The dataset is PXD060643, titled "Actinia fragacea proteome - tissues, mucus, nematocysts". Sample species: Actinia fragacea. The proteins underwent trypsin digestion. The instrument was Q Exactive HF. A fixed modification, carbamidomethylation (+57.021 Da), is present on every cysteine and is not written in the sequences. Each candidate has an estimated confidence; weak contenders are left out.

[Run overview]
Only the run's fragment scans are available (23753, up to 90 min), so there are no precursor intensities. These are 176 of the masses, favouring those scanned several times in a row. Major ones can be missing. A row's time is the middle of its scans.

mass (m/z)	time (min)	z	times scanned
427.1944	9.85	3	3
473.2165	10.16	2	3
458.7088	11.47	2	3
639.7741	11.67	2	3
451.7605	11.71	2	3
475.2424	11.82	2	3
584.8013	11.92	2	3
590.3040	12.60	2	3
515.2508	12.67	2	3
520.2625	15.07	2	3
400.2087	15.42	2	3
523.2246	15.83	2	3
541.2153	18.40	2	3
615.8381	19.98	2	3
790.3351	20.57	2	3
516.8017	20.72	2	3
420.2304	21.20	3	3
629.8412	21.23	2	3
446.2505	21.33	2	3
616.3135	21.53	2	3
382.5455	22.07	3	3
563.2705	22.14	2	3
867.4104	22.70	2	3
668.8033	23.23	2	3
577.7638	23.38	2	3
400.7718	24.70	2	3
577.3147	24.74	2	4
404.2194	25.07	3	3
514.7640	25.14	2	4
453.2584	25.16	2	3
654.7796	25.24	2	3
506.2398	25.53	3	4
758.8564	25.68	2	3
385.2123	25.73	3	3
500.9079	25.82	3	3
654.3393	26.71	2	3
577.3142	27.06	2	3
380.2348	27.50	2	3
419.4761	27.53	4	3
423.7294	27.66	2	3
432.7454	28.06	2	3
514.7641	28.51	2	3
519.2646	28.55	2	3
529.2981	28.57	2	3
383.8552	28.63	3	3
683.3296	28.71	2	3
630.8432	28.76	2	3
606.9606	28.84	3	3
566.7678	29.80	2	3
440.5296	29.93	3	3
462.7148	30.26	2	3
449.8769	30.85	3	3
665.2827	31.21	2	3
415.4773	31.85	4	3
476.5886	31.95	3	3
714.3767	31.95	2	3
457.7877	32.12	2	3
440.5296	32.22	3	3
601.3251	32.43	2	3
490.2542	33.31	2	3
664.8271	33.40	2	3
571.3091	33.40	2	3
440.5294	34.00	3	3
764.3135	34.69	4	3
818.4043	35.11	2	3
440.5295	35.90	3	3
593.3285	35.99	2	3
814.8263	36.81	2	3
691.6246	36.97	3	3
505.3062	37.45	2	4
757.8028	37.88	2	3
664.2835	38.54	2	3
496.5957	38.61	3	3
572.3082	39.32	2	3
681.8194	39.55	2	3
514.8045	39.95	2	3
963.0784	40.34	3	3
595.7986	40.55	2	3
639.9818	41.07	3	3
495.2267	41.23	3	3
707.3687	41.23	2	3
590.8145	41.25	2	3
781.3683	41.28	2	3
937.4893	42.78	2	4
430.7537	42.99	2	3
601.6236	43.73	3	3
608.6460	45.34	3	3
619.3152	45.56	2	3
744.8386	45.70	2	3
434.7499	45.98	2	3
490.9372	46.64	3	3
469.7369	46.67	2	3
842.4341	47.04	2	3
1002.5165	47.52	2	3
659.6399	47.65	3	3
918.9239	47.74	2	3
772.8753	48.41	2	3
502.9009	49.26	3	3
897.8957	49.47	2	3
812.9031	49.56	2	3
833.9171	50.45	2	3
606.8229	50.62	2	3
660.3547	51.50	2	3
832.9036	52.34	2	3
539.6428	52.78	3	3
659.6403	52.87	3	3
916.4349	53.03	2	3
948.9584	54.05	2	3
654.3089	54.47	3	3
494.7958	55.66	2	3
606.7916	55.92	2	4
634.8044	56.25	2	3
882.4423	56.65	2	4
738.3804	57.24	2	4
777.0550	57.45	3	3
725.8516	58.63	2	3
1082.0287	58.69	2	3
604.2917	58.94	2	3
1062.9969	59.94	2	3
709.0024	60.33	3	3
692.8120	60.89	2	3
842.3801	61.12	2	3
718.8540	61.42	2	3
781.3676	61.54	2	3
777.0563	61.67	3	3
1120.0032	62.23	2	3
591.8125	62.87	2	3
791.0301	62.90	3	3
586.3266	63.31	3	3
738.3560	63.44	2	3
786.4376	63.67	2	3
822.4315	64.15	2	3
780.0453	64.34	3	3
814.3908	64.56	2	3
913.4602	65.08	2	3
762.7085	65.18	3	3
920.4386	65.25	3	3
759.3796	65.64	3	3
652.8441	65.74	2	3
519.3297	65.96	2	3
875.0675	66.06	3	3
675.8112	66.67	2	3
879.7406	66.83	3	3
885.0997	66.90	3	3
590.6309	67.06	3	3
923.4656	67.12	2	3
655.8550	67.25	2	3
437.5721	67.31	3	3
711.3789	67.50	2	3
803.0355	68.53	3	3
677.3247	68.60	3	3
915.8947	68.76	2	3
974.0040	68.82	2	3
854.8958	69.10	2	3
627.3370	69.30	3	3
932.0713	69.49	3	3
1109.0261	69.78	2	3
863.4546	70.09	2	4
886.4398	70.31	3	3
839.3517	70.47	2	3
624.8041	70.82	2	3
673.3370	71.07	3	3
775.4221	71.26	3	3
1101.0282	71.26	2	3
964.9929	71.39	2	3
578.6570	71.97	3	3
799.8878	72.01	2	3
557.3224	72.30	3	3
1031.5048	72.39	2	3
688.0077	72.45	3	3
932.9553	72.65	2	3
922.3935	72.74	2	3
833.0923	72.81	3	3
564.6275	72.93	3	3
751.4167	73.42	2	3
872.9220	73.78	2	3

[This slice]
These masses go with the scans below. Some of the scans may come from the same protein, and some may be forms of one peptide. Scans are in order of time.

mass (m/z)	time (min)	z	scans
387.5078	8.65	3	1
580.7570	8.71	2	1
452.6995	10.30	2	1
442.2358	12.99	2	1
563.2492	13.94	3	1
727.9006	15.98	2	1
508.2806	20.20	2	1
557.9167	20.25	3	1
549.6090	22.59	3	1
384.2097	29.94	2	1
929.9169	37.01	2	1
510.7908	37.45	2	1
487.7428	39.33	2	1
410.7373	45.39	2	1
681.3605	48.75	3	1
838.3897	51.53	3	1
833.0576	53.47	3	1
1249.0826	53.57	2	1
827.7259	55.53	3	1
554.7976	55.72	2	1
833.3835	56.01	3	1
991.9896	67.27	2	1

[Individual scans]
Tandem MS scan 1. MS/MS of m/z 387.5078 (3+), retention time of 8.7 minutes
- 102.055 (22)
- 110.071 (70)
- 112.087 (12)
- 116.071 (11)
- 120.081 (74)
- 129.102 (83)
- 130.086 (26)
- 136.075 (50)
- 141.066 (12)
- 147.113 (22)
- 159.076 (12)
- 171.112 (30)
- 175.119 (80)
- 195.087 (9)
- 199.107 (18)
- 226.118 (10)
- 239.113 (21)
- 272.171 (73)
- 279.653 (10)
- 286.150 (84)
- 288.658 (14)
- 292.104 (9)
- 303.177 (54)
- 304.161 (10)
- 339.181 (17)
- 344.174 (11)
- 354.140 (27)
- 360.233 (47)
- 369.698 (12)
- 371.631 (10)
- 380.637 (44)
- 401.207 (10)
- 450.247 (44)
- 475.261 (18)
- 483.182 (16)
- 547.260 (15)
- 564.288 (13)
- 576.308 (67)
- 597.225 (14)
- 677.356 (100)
Sequences that fit:
1. HTDENNFQR (prob. 0.99)
Matched peaks:
- 175.119: y1
- 303.177: y2
- 450.247: y3
- 564.288: y4
- 239.113: b2
- 354.140: b3
- 483.182: b4
- 597.225: b5
- 286.150: y2-NH3
- 547.260: y4-NH3
- 102.055: imm E
- 110.071: imm H
- 112.087: imm R-NH3
- 120.081: imm F

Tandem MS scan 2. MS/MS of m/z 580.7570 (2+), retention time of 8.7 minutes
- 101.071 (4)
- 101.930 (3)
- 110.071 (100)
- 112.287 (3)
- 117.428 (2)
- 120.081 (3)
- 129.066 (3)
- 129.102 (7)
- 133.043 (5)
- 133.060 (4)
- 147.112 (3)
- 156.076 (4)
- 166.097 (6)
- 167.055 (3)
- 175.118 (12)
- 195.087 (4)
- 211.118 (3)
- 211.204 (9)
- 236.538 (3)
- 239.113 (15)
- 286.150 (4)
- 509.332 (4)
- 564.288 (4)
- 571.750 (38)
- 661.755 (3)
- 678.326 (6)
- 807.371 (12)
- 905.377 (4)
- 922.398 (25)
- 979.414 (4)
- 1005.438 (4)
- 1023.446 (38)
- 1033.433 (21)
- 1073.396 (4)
The same neutral mass as scan 1, in a different charge state and at about the same time. Shared peaks include scan 1's b2, y1 and y4.
Sequences that fit:
1. HTDENNFQR (prob. 0.99)
Matched peaks:
- 175.118: y1
- 564.288: y4
- 678.326: y5
- 807.371: y6
- 922.398: y7
- 1023.446: y8
- 239.113: b2
- 286.150: y2-NH3
- 905.377: y7-NH3
- 1005.438: y8-H2O
- 211.118: a2
- 571.750: parent-H2O++
- 101.071: imm Q
- 110.071: imm H
- 120.081: imm F

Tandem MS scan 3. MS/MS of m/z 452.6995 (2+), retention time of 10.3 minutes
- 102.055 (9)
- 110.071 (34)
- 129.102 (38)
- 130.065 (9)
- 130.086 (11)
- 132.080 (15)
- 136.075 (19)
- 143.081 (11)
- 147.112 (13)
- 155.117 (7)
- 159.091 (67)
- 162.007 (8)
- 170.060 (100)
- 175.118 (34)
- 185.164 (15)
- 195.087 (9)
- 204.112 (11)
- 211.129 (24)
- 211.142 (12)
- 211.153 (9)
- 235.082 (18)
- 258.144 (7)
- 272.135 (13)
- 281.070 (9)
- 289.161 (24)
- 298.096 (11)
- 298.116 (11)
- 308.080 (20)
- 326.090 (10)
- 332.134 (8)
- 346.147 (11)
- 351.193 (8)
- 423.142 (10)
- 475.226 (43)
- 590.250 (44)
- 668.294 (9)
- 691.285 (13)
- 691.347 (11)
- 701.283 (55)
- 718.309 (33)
Sequences that fit:
1. WQDGENR (prob. 0.99)
Matched peaks:
- 175.118: y1
- 289.161: y2
- 475.226: y4
- 590.250: y5
- 718.309: y6
- 272.135: y2-NH3
- 701.283: y6-NH3
- 298.116: b2-NH3
- 102.055: imm E
- 159.091: imm W

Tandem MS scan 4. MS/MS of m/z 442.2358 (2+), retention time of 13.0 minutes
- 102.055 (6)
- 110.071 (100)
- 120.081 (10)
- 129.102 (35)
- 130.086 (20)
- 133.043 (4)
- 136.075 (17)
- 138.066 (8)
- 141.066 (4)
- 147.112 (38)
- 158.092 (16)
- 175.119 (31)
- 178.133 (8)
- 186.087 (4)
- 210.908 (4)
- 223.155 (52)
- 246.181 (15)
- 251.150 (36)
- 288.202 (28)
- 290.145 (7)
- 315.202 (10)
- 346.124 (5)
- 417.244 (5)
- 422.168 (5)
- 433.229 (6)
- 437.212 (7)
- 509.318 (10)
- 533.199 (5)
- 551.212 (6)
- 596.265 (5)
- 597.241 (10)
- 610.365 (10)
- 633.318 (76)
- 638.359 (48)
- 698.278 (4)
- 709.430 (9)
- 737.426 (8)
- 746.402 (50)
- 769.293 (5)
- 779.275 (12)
Sequences that fit:
1. HLSEEIR (prob. 0.99)
Matched peaks:
- 175.119: y1
- 288.202: y2
- 417.244: y3
- 633.318: y5
- 746.402: y6
- 251.150: b2
- 596.265: b5
- 158.092: y1-NH3
- 223.155: a2
- 433.229: parent-H2O++
- 346.124: SEE internal
- 102.055: imm E
- 110.071: imm H

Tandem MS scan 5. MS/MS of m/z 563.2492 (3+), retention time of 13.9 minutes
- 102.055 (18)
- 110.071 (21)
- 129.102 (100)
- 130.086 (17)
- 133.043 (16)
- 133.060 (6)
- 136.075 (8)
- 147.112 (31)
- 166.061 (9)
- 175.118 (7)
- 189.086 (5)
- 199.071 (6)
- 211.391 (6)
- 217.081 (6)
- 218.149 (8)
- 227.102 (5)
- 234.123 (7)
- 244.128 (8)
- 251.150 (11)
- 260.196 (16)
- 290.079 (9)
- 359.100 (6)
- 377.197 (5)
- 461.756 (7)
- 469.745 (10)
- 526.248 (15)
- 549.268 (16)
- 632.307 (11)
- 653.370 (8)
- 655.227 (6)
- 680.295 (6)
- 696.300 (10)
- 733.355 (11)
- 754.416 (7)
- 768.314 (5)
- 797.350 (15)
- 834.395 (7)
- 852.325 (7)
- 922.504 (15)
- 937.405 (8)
Sequences that fit:
1. VKDTCEGTTM[Oxidation]CEIK (prob. 0.90)
Matched peaks:
- 147.112: y1
- 260.196: y2
- 549.268: y4
- 696.300: y5
- 797.350: y6
- 129.102: y1-H2O
- 130.086: y1-NH3
- 632.307: y5-CH4SO
- 733.355: y6-CH4SO
- 834.395: y7-CH4SO
- 937.405: y8-H2O
- 102.055: imm E
- 133.043: imm C(cam)

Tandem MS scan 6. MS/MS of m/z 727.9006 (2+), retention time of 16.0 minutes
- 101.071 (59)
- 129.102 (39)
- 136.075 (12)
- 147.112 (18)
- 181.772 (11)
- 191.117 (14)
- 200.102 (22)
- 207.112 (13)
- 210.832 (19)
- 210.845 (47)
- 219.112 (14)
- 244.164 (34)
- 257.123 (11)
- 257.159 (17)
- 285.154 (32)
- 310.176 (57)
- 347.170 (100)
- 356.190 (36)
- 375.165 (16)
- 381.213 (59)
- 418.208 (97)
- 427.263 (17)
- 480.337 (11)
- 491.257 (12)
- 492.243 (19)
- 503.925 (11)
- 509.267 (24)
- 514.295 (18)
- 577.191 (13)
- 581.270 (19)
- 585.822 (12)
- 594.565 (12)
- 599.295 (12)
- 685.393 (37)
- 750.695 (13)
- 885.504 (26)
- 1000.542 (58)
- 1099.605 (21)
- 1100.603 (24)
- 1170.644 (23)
Sequences that fit:
1. VGQAVDTVGQAGKPK (prob. 0.99)
Matched peaks:
- 147.112: y1
- 244.164: y2
- 685.393: y7
- 885.504: y9
- 1000.542: y10
- 1099.605: y11
- 1170.644: y12
- 585.822: y12++
- 285.154: b3
- 356.190: b4
- 129.102: a2
- 257.159: a3
- 257.123: GQA internal
- 101.071: imm Q
- 1100.603: y11 isotope

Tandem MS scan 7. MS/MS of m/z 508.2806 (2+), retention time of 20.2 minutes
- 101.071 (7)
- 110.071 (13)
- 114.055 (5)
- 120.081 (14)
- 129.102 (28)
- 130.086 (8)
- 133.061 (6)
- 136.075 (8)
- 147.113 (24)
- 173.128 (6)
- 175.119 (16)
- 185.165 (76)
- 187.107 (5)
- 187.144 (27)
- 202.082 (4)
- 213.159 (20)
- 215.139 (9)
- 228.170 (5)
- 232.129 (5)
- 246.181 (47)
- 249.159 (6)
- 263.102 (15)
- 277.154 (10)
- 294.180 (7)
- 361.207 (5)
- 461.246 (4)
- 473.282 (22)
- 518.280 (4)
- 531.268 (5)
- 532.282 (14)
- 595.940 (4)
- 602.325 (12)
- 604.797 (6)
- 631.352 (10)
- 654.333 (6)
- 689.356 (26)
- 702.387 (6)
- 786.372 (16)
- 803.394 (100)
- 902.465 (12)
Sequences that fit:
1. LVNSEANLR (prob. 0.99)
Matched peaks:
- 175.119: y1
- 473.282: y4
- 602.325: y5
- 689.356: y6
- 803.394: y7
- 902.465: y8
- 213.159: b2
- 786.372: y7-NH3
- 185.165: a2
- 202.082: NS internal

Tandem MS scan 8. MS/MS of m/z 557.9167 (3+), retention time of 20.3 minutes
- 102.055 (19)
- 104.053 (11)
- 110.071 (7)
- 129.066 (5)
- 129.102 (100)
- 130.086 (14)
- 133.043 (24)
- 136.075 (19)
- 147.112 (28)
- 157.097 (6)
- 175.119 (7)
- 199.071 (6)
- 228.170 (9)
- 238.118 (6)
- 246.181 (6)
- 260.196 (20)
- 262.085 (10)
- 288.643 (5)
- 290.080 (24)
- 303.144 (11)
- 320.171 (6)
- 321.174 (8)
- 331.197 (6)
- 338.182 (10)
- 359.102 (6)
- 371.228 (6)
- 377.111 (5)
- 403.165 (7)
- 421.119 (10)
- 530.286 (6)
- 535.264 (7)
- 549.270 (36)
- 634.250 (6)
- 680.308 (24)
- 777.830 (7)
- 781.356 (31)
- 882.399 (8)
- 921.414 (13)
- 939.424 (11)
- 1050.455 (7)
Compared with scan 5, the neutral mass is about 16.00 Da lighter. Shared peaks include that scan's y1, y2 and y4. Shifted by that mass: that scan's y5 to 680.308, y6 to 781.356.
Sequences that fit:
1. VKDTCEGTTMCEIK (prob. 0.99)
Matched peaks:
- 147.112: y1
- 260.196: y2
- 549.270: y4
- 680.308: y5
- 781.356: y6
- 882.399: y7
- 939.424: y8
- 228.170: b2
- 129.102: y1-H2O
- 130.086: y1-NH3
- 371.228: y3-H2O
- 921.414: y8-H2O
- 1050.455: y9-H2O
- 777.830: y13-H2O++
- 262.085: TC internal
- 290.080: CE internal
- 359.102: DTC-H2O internal
- 377.111: DTC internal
- 403.165: CEI internal
- 421.119: MCE internal
- 102.055: imm E
- 104.053: imm M
- 133.043: imm C(cam)

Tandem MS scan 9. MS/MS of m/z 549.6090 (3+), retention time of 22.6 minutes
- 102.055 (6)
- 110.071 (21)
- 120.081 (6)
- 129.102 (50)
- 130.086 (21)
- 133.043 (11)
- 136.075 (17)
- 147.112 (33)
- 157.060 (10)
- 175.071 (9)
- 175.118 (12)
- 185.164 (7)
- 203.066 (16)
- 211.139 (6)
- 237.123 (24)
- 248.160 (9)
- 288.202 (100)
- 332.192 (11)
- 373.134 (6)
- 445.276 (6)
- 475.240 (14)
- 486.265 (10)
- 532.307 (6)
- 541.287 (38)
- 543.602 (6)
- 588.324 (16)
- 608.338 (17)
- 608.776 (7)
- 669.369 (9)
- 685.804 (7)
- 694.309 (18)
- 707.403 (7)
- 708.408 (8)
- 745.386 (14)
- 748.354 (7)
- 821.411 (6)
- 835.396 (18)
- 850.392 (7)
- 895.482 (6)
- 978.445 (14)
Sequences that fit:
1. RNFGLCTEHTGNLK (prob. 0.99)
Matched peaks:
- 147.112: y1
- 532.307: y5
- 669.369: y6
- 475.240: b4
- 588.324: b5
- 748.354: b6
- 978.445: b8
- 608.776: b10++
- 694.309: b12++
- 129.102: y1-H2O
- 130.086: y1-NH3
- 685.804: b12-NH3++
- 543.602: parent-H2O+++
- 102.055: imm E
- 110.071: imm H
- 120.081: imm F
- 133.043: imm C(cam)

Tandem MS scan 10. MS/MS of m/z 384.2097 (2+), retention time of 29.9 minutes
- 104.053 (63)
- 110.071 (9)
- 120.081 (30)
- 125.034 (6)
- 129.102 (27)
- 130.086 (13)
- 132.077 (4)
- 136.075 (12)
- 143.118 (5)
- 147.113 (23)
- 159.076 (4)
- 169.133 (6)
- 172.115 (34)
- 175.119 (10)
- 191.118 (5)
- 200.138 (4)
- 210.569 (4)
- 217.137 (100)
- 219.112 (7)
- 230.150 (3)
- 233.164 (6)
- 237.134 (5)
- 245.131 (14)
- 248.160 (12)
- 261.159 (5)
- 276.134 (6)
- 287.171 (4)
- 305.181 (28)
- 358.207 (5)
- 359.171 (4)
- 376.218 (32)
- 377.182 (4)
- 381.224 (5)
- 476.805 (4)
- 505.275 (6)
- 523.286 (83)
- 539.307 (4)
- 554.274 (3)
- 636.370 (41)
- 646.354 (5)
Sequences that fit:
1. MLFAGTK (prob. 0.99)
Matched peaks:
- 147.113: y1
- 248.160: y2
- 305.181: y3
- 376.218: y4
- 523.286: y5
- 636.370: y6
- 245.131: b2
- 129.102: y1-H2O
- 130.086: y1-NH3
- 230.150: y2-H2O
- 287.171: y3-H2O
- 358.207: y4-H2O
- 505.275: y5-H2O
- 217.137: a2
- 159.076: GT internal
- 191.118: FA-CO internal
- 219.112: FA internal
- 233.164: LF-CO internal
- 261.159: LF internal
- 276.134: FAG internal
- 377.182: FAGT internal
- 104.053: imm M
- 120.081: imm F

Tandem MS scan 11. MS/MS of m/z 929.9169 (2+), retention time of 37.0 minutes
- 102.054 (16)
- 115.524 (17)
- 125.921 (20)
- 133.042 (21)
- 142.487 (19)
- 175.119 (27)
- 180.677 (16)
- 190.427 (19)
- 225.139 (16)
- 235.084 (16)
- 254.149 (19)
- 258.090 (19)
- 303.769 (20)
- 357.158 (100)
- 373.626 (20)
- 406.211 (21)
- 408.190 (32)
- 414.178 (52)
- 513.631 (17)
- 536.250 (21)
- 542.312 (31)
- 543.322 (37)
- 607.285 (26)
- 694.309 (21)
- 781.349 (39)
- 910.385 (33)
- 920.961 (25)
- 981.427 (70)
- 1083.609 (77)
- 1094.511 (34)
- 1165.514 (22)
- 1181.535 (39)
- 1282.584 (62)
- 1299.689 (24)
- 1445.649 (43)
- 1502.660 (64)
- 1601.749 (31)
Sequences that fit:
1. CPVGYTSLAESSAQCTK (prob. 0.99)
Matched peaks:
- 408.190: y3
- 536.250: y4
- 607.285: y5
- 694.309: y6
- 781.349: y7
- 910.385: y8
- 981.427: y9
- 1094.511: y10
- 1181.535: y11
- 1282.584: y12
- 1445.649: y13
- 1502.660: y14
- 1601.749: y15
- 258.090: b2
- 357.158: b3
- 414.178: b4
- 1165.514: b11
- 133.042: a1
- 254.149: PVG internal
- 102.054: imm E

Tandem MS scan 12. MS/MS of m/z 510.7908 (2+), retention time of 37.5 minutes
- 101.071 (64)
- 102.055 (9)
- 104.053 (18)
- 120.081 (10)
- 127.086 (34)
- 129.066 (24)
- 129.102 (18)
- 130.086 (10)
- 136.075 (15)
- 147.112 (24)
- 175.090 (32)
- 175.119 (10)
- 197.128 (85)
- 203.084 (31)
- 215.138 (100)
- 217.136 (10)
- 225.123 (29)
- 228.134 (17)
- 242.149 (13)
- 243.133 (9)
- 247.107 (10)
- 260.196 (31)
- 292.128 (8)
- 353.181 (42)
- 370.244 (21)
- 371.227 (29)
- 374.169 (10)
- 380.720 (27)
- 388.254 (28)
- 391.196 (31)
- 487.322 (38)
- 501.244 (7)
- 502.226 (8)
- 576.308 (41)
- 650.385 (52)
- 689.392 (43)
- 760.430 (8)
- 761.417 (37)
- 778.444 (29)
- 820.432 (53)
Sequences that fit:
1. EIQYVQLK (prob. 0.99)
Matched peaks:
- 147.112: y1
- 260.196: y2
- 388.254: y3
- 487.322: y4
- 650.385: y5
- 778.444: y6
- 243.133: b2
- 129.102: y1-H2O
- 130.086: y1-NH3
- 370.244: y3-H2O
- 371.227: y3-NH3
- 761.417: y6-NH3
- 225.123: b2-H2O
- 353.181: b3-H2O
- 102.055: a1
- 215.138: a2
- 228.134: VQ internal
- 242.149: IQ internal
- 292.128: QY internal
- 391.196: QYV internal
- 101.071: imm Q
- 136.075: imm Y

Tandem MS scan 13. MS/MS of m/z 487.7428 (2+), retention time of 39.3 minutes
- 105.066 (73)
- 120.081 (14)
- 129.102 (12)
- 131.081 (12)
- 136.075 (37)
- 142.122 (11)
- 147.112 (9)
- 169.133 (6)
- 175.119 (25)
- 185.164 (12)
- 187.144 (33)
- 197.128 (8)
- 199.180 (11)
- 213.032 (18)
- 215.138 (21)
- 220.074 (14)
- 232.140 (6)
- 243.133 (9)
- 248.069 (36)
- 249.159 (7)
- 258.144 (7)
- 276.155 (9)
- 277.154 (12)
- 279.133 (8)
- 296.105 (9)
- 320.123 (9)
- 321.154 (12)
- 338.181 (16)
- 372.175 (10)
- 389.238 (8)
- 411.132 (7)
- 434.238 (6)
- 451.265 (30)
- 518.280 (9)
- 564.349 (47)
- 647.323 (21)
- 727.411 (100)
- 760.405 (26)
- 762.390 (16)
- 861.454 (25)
Sequences that fit:
1. SCYLLYR (prob. 0.99)
Matched peaks:
- 175.119: y1
- 338.181: y2
- 451.265: y3
- 564.349: y4
- 727.411: y5
- 248.069: b2
- 411.132: b3
- 321.154: y2-NH3
- 434.238: y3-NH3
- 220.074: a2
- 249.159: YL-CO internal
- 277.154: YL internal
- 136.075: imm Y

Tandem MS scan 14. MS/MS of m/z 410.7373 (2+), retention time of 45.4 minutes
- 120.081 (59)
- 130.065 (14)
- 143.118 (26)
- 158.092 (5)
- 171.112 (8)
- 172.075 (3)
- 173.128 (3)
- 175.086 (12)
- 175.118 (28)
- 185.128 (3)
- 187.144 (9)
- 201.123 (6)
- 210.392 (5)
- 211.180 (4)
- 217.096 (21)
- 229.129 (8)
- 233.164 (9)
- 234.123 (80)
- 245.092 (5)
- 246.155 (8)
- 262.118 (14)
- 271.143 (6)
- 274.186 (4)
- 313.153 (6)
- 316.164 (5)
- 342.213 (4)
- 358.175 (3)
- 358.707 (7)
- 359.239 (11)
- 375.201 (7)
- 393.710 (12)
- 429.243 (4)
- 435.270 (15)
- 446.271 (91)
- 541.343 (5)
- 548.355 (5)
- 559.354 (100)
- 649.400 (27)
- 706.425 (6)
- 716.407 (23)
Sequences that fit:
1. NFLSLAR (prob. 0.99)
Matched peaks:
- 175.118: y1
- 246.155: y2
- 359.239: y3
- 446.271: y4
- 559.354: y5
- 706.425: y6
- 262.118: b2
- 375.201: b3
- 158.092: y1-NH3
- 229.129: y2-NH3
- 342.213: y3-NH3
- 429.243: y4-NH3
- 541.343: y5-H2O
- 245.092: b2-NH3
- 358.175: b3-NH3
- 234.123: a2
- 173.128: LS-CO internal
- 185.128: LA internal
- 201.123: LS internal
- 120.081: imm F

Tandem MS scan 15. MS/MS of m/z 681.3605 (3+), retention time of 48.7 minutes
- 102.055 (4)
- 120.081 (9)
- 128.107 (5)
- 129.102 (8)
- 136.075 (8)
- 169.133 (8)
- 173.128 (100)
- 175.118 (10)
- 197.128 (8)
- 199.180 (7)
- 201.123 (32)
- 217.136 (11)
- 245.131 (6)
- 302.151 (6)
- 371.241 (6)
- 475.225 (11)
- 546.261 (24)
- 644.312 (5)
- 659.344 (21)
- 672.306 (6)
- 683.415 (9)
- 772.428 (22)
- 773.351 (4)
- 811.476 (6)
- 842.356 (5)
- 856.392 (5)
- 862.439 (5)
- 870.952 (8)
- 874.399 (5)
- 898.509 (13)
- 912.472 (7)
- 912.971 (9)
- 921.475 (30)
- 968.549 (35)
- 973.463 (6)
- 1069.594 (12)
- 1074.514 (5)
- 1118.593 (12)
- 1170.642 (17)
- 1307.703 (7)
Sequences that fit:
1. SITGFQTHTTPVLLANGER (prob. 0.99)
Matched peaks:
- 175.118: y1
- 475.225: y4
- 546.261: y5
- 659.344: y6
- 772.428: y7
- 968.549: y9
- 1069.594: y10
- 1170.642: y11
- 1307.703: y12
- 870.952: y16++
- 921.475: y17++
- 201.123: b2
- 973.463: b9
- 1074.514: b10
- 862.439: y16-NH3++
- 912.472: y17-H2O++
- 912.971: y17-NH3++
- 173.128: a2
- 169.133: PV-CO internal
- 197.128: PV internal
- 102.055: imm E
- 120.081: imm F

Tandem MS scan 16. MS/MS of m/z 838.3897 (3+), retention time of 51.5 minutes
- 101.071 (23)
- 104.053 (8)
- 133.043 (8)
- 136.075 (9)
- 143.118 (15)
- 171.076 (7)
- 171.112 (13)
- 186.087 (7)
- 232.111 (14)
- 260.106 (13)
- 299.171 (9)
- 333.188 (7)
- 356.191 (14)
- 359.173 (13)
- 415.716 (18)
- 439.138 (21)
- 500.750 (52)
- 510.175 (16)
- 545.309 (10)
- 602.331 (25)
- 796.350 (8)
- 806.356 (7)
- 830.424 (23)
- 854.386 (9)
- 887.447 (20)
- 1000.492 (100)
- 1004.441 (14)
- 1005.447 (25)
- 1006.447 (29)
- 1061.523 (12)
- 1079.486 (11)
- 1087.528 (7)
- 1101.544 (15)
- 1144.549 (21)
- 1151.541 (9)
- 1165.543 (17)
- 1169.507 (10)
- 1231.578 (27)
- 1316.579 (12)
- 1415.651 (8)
Sequences that fit:
1. GLQGPPGTAGQNGM[Oxidation]SGSP[Oxidation]GPMGPMGLK (prob. 0.75)
2. GLQGPP[Oxidation]GTAGQNGMSGSP[Oxidation]GPMGPMGLK (prob. 0.10)
Positional isomers that this scan does not fully resolve.
Matched peaks (best match):
- 545.309: y5
- 602.331: y6
- 830.424: y8
- 415.716: y8++
- 887.447: y9
- 1000.492: y10
- 500.750: y10++
- 1087.528: y11
- 1144.549: y12
- 1231.578: y13
- 1079.486: y23++
- 171.112: b2
- 299.171: b3
- 356.191: b4
- 143.118: a2
- 171.076: P[Oxidation]G internal
- 186.087: QG internal
- 101.071: imm Q
- 104.053: imm M

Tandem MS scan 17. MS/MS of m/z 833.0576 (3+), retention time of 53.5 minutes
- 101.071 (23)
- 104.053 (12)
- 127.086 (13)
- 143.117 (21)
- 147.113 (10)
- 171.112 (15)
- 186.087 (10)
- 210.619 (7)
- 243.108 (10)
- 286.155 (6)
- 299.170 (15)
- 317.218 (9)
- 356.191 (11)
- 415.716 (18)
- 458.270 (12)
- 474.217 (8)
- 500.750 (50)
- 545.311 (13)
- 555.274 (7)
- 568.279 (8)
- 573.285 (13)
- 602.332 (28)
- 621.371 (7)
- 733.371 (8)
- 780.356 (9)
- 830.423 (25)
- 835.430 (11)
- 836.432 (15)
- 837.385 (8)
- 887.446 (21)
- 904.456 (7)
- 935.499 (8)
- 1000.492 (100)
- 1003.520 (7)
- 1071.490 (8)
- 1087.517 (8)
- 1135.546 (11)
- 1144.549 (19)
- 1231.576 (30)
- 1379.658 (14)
Sequences that fit:
1. GLQGPPGTAGQNGMSGSP[Oxidation]GPMGPMGLK (prob. 0.99)
Matched peaks:
- 147.113: y1
- 317.218: y3
- 545.311: y5
- 602.332: y6
- 733.371: y7
- 830.423: y8
- 415.716: y8++
- 887.446: y9
- 1000.492: y10
- 500.750: y10++
- 1087.517: y11
- 1144.549: y12
- 1231.576: y13
- 1071.490: y23++
- 171.112: b2
- 299.170: b3
- 356.191: b4
- 1135.546: b13
- 143.117: a2
- 186.087: QG internal
- 243.108: QN internal
- 101.071: imm Q
- 104.053: imm M

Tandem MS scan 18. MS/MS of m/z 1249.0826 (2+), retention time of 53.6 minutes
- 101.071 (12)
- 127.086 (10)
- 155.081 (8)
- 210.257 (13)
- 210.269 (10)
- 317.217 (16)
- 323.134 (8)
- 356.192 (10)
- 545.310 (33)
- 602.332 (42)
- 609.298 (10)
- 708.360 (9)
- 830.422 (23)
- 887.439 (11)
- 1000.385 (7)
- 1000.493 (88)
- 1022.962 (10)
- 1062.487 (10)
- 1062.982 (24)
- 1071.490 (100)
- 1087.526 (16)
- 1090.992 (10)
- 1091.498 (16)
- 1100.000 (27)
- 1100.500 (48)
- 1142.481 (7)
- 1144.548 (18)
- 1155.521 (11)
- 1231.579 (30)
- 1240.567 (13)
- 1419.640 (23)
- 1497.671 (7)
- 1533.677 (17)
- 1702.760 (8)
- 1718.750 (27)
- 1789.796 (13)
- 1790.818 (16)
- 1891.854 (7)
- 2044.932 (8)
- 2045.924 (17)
Same neutral mass as scan 17, in a different charge state and at about the same time. Shared peaks include scan 17's y6, y8, y9, y10, y11, y12, y13 and y23++.
Sequences that fit:
1. GLQGPPGTAGQNGMSGSP[Oxidation]GPMGPMGLK (prob. 0.80)
2. GLQGPPGTAGQNGMSGSPGPM[Oxidation]GPMGLK (prob. 0.20)
Positional isomers that this scan does not fully resolve.
Matched peaks (best match):
- 317.217: y3
- 545.310: y5
- 602.332: y6
- 830.422: y8
- 887.439: y9
- 1000.493: y10
- 1087.526: y11
- 1144.548: y12
- 1231.579: y13
- 1419.640: y15
- 1533.677: y16
- 1718.750: y18
- 1789.796: y19
- 2044.932: y22
- 1022.962: y22++
- 1071.490: y23++
- 1100.000: y24++
- 356.192: b4
- 708.360: b8
- 1497.671: b17
- 1062.487: y23-H2O++
- 1062.982: y23-NH3++
- 1090.992: y24-H2O++
- 1155.521: y25-NH3++
- 1240.567: parent-NH3++
- 127.086: GP-CO internal
- 155.081: GP internal
- 101.071: imm Q
- 1091.498: y24-H2O++ isotope
- 1100.500: y24++ isotope
- 2045.924: y22 isotope

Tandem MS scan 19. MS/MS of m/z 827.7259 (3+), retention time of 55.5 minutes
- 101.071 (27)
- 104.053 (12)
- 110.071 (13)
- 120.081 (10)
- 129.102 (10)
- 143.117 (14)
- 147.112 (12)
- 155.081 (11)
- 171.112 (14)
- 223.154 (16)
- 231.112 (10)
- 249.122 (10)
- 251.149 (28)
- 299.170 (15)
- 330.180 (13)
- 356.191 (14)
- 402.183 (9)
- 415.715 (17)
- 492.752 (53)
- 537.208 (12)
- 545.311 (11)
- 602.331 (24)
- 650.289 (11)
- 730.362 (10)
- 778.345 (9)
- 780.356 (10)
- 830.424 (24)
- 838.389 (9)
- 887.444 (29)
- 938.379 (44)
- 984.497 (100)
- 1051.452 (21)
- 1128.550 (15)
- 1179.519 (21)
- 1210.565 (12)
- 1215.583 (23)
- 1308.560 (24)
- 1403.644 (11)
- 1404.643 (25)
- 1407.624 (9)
Against scan 17, this peptide measures about 16.00 Da lighter. Shared peaks include that scan's b3, b4, y1, y5, y6, y8, y8++ and y9. Moved by the same mass, divided by the ion's charge: that scan's y10 to 984.497, y10++ to 492.752, y12 to 1128.550, y13 to 1215.583.
Sequences that fit:
1. GLQGPPGTAGQNGMSGSPGPMGPMGLK (prob. 0.90)
Matched peaks:
- 147.112: y1
- 545.311: y5
- 602.331: y6
- 830.424: y8
- 415.715: y8++
- 887.444: y9
- 984.497: y10
- 492.752: y10++
- 1128.550: y12
- 1215.583: y13
- 1403.644: y15
- 171.112: b2
- 299.170: b3
- 356.191: b4
- 129.102: y1-H2O
- 143.117: a2
- 155.081: GP internal
- 101.071: imm Q
- 104.053: imm M
Apparently also in the isolation window: FTVEQICQLCSDR [z=2] - b2 249.122, y4 537.208, y5 650.289, y6 778.345, y7 938.379, y9 1179.519, y10 1308.560, y11 1407.624

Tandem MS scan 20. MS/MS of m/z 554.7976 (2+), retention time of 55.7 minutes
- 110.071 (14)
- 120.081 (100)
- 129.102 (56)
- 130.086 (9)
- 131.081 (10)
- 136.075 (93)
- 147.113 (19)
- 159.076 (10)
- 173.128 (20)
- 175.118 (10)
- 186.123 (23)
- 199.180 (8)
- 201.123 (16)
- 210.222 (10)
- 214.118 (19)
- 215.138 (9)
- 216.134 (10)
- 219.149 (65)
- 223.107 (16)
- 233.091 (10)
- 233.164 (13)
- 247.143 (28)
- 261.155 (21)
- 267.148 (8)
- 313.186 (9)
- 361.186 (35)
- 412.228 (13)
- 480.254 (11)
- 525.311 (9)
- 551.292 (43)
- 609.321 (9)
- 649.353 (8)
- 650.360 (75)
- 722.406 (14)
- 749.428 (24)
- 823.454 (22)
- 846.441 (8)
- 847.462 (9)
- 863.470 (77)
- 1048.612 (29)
Sequences that fit:
1. GDITLDAYLK (prob. 0.90)
Matched peaks:
- 147.113: y1
- 609.321: y5
- 722.406: y6
- 823.454: y7
- 412.228: y7++
- 129.102: y1-H2O
- 130.086: y1-NH3
- 136.075: imm Y

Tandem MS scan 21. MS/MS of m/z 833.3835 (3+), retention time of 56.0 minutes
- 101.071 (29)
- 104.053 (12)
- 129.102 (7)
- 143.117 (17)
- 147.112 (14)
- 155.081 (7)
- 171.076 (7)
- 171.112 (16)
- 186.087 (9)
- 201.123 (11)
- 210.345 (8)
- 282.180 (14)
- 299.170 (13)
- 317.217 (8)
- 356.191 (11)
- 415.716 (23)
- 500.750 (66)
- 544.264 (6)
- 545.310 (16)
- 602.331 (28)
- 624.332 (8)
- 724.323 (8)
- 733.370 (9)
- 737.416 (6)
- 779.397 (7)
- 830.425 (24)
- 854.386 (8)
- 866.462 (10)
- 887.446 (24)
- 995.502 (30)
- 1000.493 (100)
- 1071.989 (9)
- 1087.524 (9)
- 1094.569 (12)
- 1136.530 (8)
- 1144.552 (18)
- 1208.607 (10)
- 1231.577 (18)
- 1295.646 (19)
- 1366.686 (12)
Relative to scan 17, the neutral mass is about 0.98 Da heavier. The peaks in common include that scan's y8, y8++, y9, y10, y10++, y11, y12 and y13. Shifted by that mass, divided by the ion's charge: scan 17's b13 to 1136.530, y23++ to 1071.989.
Sequences that fit:
1. GLQGPPGTAGQN[Deamidated]GMSGSP[Oxidation]GPMGPMGLK (prob. 0.99)
Matched peaks:
- 147.112: y1
- 317.217: y3
- 545.310: y5
- 602.331: y6
- 733.370: y7
- 830.425: y8
- 415.716: y8++
- 887.446: y9
- 1000.493: y10
- 500.750: y10++
- 1087.524: y11
- 544.264: y11++
- 1144.552: y12
- 1231.577: y13
- 1071.989: y23++
- 171.112: b2
- 299.170: b3
- 356.191: b4
- 779.397: b9
- 1136.530: b13
- 129.102: y1-H2O
- 143.117: a2
- 155.081: GP internal
- 171.076: P[Oxidation]G internal
- 186.087: QG internal
- 101.071: imm Q
- 104.053: imm M

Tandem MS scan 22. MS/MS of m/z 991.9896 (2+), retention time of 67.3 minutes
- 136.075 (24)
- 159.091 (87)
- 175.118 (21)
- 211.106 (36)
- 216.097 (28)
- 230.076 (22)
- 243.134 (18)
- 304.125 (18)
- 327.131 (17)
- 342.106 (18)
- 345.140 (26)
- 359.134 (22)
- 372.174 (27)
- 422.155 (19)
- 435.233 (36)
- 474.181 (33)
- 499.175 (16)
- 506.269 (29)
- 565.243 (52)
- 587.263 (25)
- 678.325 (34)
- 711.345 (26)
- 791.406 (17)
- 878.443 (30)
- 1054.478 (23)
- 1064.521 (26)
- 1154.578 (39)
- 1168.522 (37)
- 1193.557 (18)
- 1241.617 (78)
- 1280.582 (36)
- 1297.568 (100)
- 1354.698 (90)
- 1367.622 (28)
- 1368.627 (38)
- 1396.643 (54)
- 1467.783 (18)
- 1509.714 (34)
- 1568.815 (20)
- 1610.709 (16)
Sequences that fit:
1. NDGQTILSGDYVTLAPYR (prob. 0.90)
Matched peaks:
- 175.118: y1
- 435.233: y3
- 506.269: y4
- 1154.578: y10
- 1241.617: y11
- 1354.698: y12
- 1467.783: y13
- 1568.815: y14
- 230.076: b2
- 499.175: b5-NH3
- 136.075: imm Y

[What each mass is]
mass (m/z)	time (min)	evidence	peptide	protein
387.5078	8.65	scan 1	HTDENNFQR	26S proteasome non-ATPase regulatory subunit 2 (A0A6P8HCE6)
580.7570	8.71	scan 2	HTDENNFQR	26S proteasome non-ATPase regulatory subunit 2 (A0A6P8HCE6)
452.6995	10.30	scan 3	WQDGENR	26S proteasome non-ATPase regulatory subunit 2 (A0A6P8HCE6)
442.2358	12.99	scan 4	HLSEEIR	26S proteasome non-ATPase regulatory subunit 2 (A0A6P8HCE6)
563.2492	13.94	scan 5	VKDTCEGTTM[Oxidation]CEIK	Complement C1q subcomponent subunit B-like isoform X1 (A0A6P8IDG2)
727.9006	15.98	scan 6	VGQAVDTVGQAGKPK	26S proteasome non-ATPase regulatory subunit 2 (A0A6P8HCE6)
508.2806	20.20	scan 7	LVNSEANLR	Pleckstrin homology domain-containing family F member 2-like (A0A6P8ISZ8)
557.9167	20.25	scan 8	VKDTCEGTTMCEIK	Complement C1q subcomponent subunit B-like isoform X1 (A0A6P8IDG2)
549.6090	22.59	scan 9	RNFGLCTEHTGNLK	Complement C1q subcomponent subunit B-like isoform X1 (A0A6P8IDG2)
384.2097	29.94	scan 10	MLFAGTK	Twinfilin (A0A6P8I3L8)
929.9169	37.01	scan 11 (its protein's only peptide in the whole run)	CPVGYTSLAESSAQCTK	Sushi, von Willebrand factor type A, EGF and pentraxin domain-containing protein 1-like (A0A6P8HQJ2) (rests on one peptide)
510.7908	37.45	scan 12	EIQYVQLK	Twinfilin (A0A6P8I3L8)
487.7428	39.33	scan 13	SCYLLYR	Twinfilin (A0A6P8I3L8)
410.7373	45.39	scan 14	NFLSLAR	26S proteasome non-ATPase regulatory subunit 2 (A0A6P8HCE6)
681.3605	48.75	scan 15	SITGFQTHTTPVLLANGER	26S proteasome non-ATPase regulatory subunit 2 (A0A6P8HCE6)
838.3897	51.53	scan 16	GLQGPPGTAGQNGM[Oxidation]SGSP[Oxidation]GPMGPMGLK (site uncertain)	Complement C1q subcomponent subunit B-like isoform X1 (A0A6P8IDG2)
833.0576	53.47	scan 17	GLQGPPGTAGQNGMSGSP[Oxidation]GPMGPMGLK	Complement C1q subcomponent subunit B-like isoform X1 (A0A6P8IDG2)
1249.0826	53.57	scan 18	GLQGPPGTAGQNGMSGSP[Oxidation]GPMGPMGLK (site uncertain)	Complement C1q subcomponent subunit B-like isoform X1 (A0A6P8IDG2)
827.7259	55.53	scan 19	GLQGPPGTAGQNGMSGSPGPMGPMGLK	Complement C1q subcomponent subunit B-like isoform X1 (A0A6P8IDG2)
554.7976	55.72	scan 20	GDITLDAYLK	Twinfilin (A0A6P8I3L8)
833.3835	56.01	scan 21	GLQGPPGTAGQN[Deamidated]GMSGSP[Oxidation]GPMGPMGLK	Complement C1q subcomponent subunit B-like isoform X1 (A0A6P8IDG2)
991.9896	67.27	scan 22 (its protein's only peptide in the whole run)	NDGQTILSGDYVTLAPYR	Uncharacterized protein LOC116305678 isoform X1 (A0A6P8IW10) (rests on one peptide)

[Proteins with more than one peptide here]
- Scans 1, 2, 3, 4, 6, 14 and 15: 6 peptides of 26S proteasome non-ATPase regulatory subunit 2 (LOC116287649, A0A6P8HCE6, Actinia tenebrosa). These scans cover residues 101-107, 148-154, 206-214, 319-325 and 838-871 of its 904 residues.
- Scans 5, 8, 9, 16, 17, 18, 19 and 21: 3 peptides of Complement C1q subcomponent subunit B-like isoform X1 (LOC116299674, A0A6P8IDG2, Actinia tenebrosa). These scans cover residues 49-75, 176-189 and 204-217 of its 263 residues.
- Scans 10, 12, 13 and 20: 4 peptides of Twinfilin (LOC116298198, A0A6P8I3L8, Actinia tenebrosa). These scans cover residues 65-71, 98-104, 126-135 and 197-204 of its 350 residues.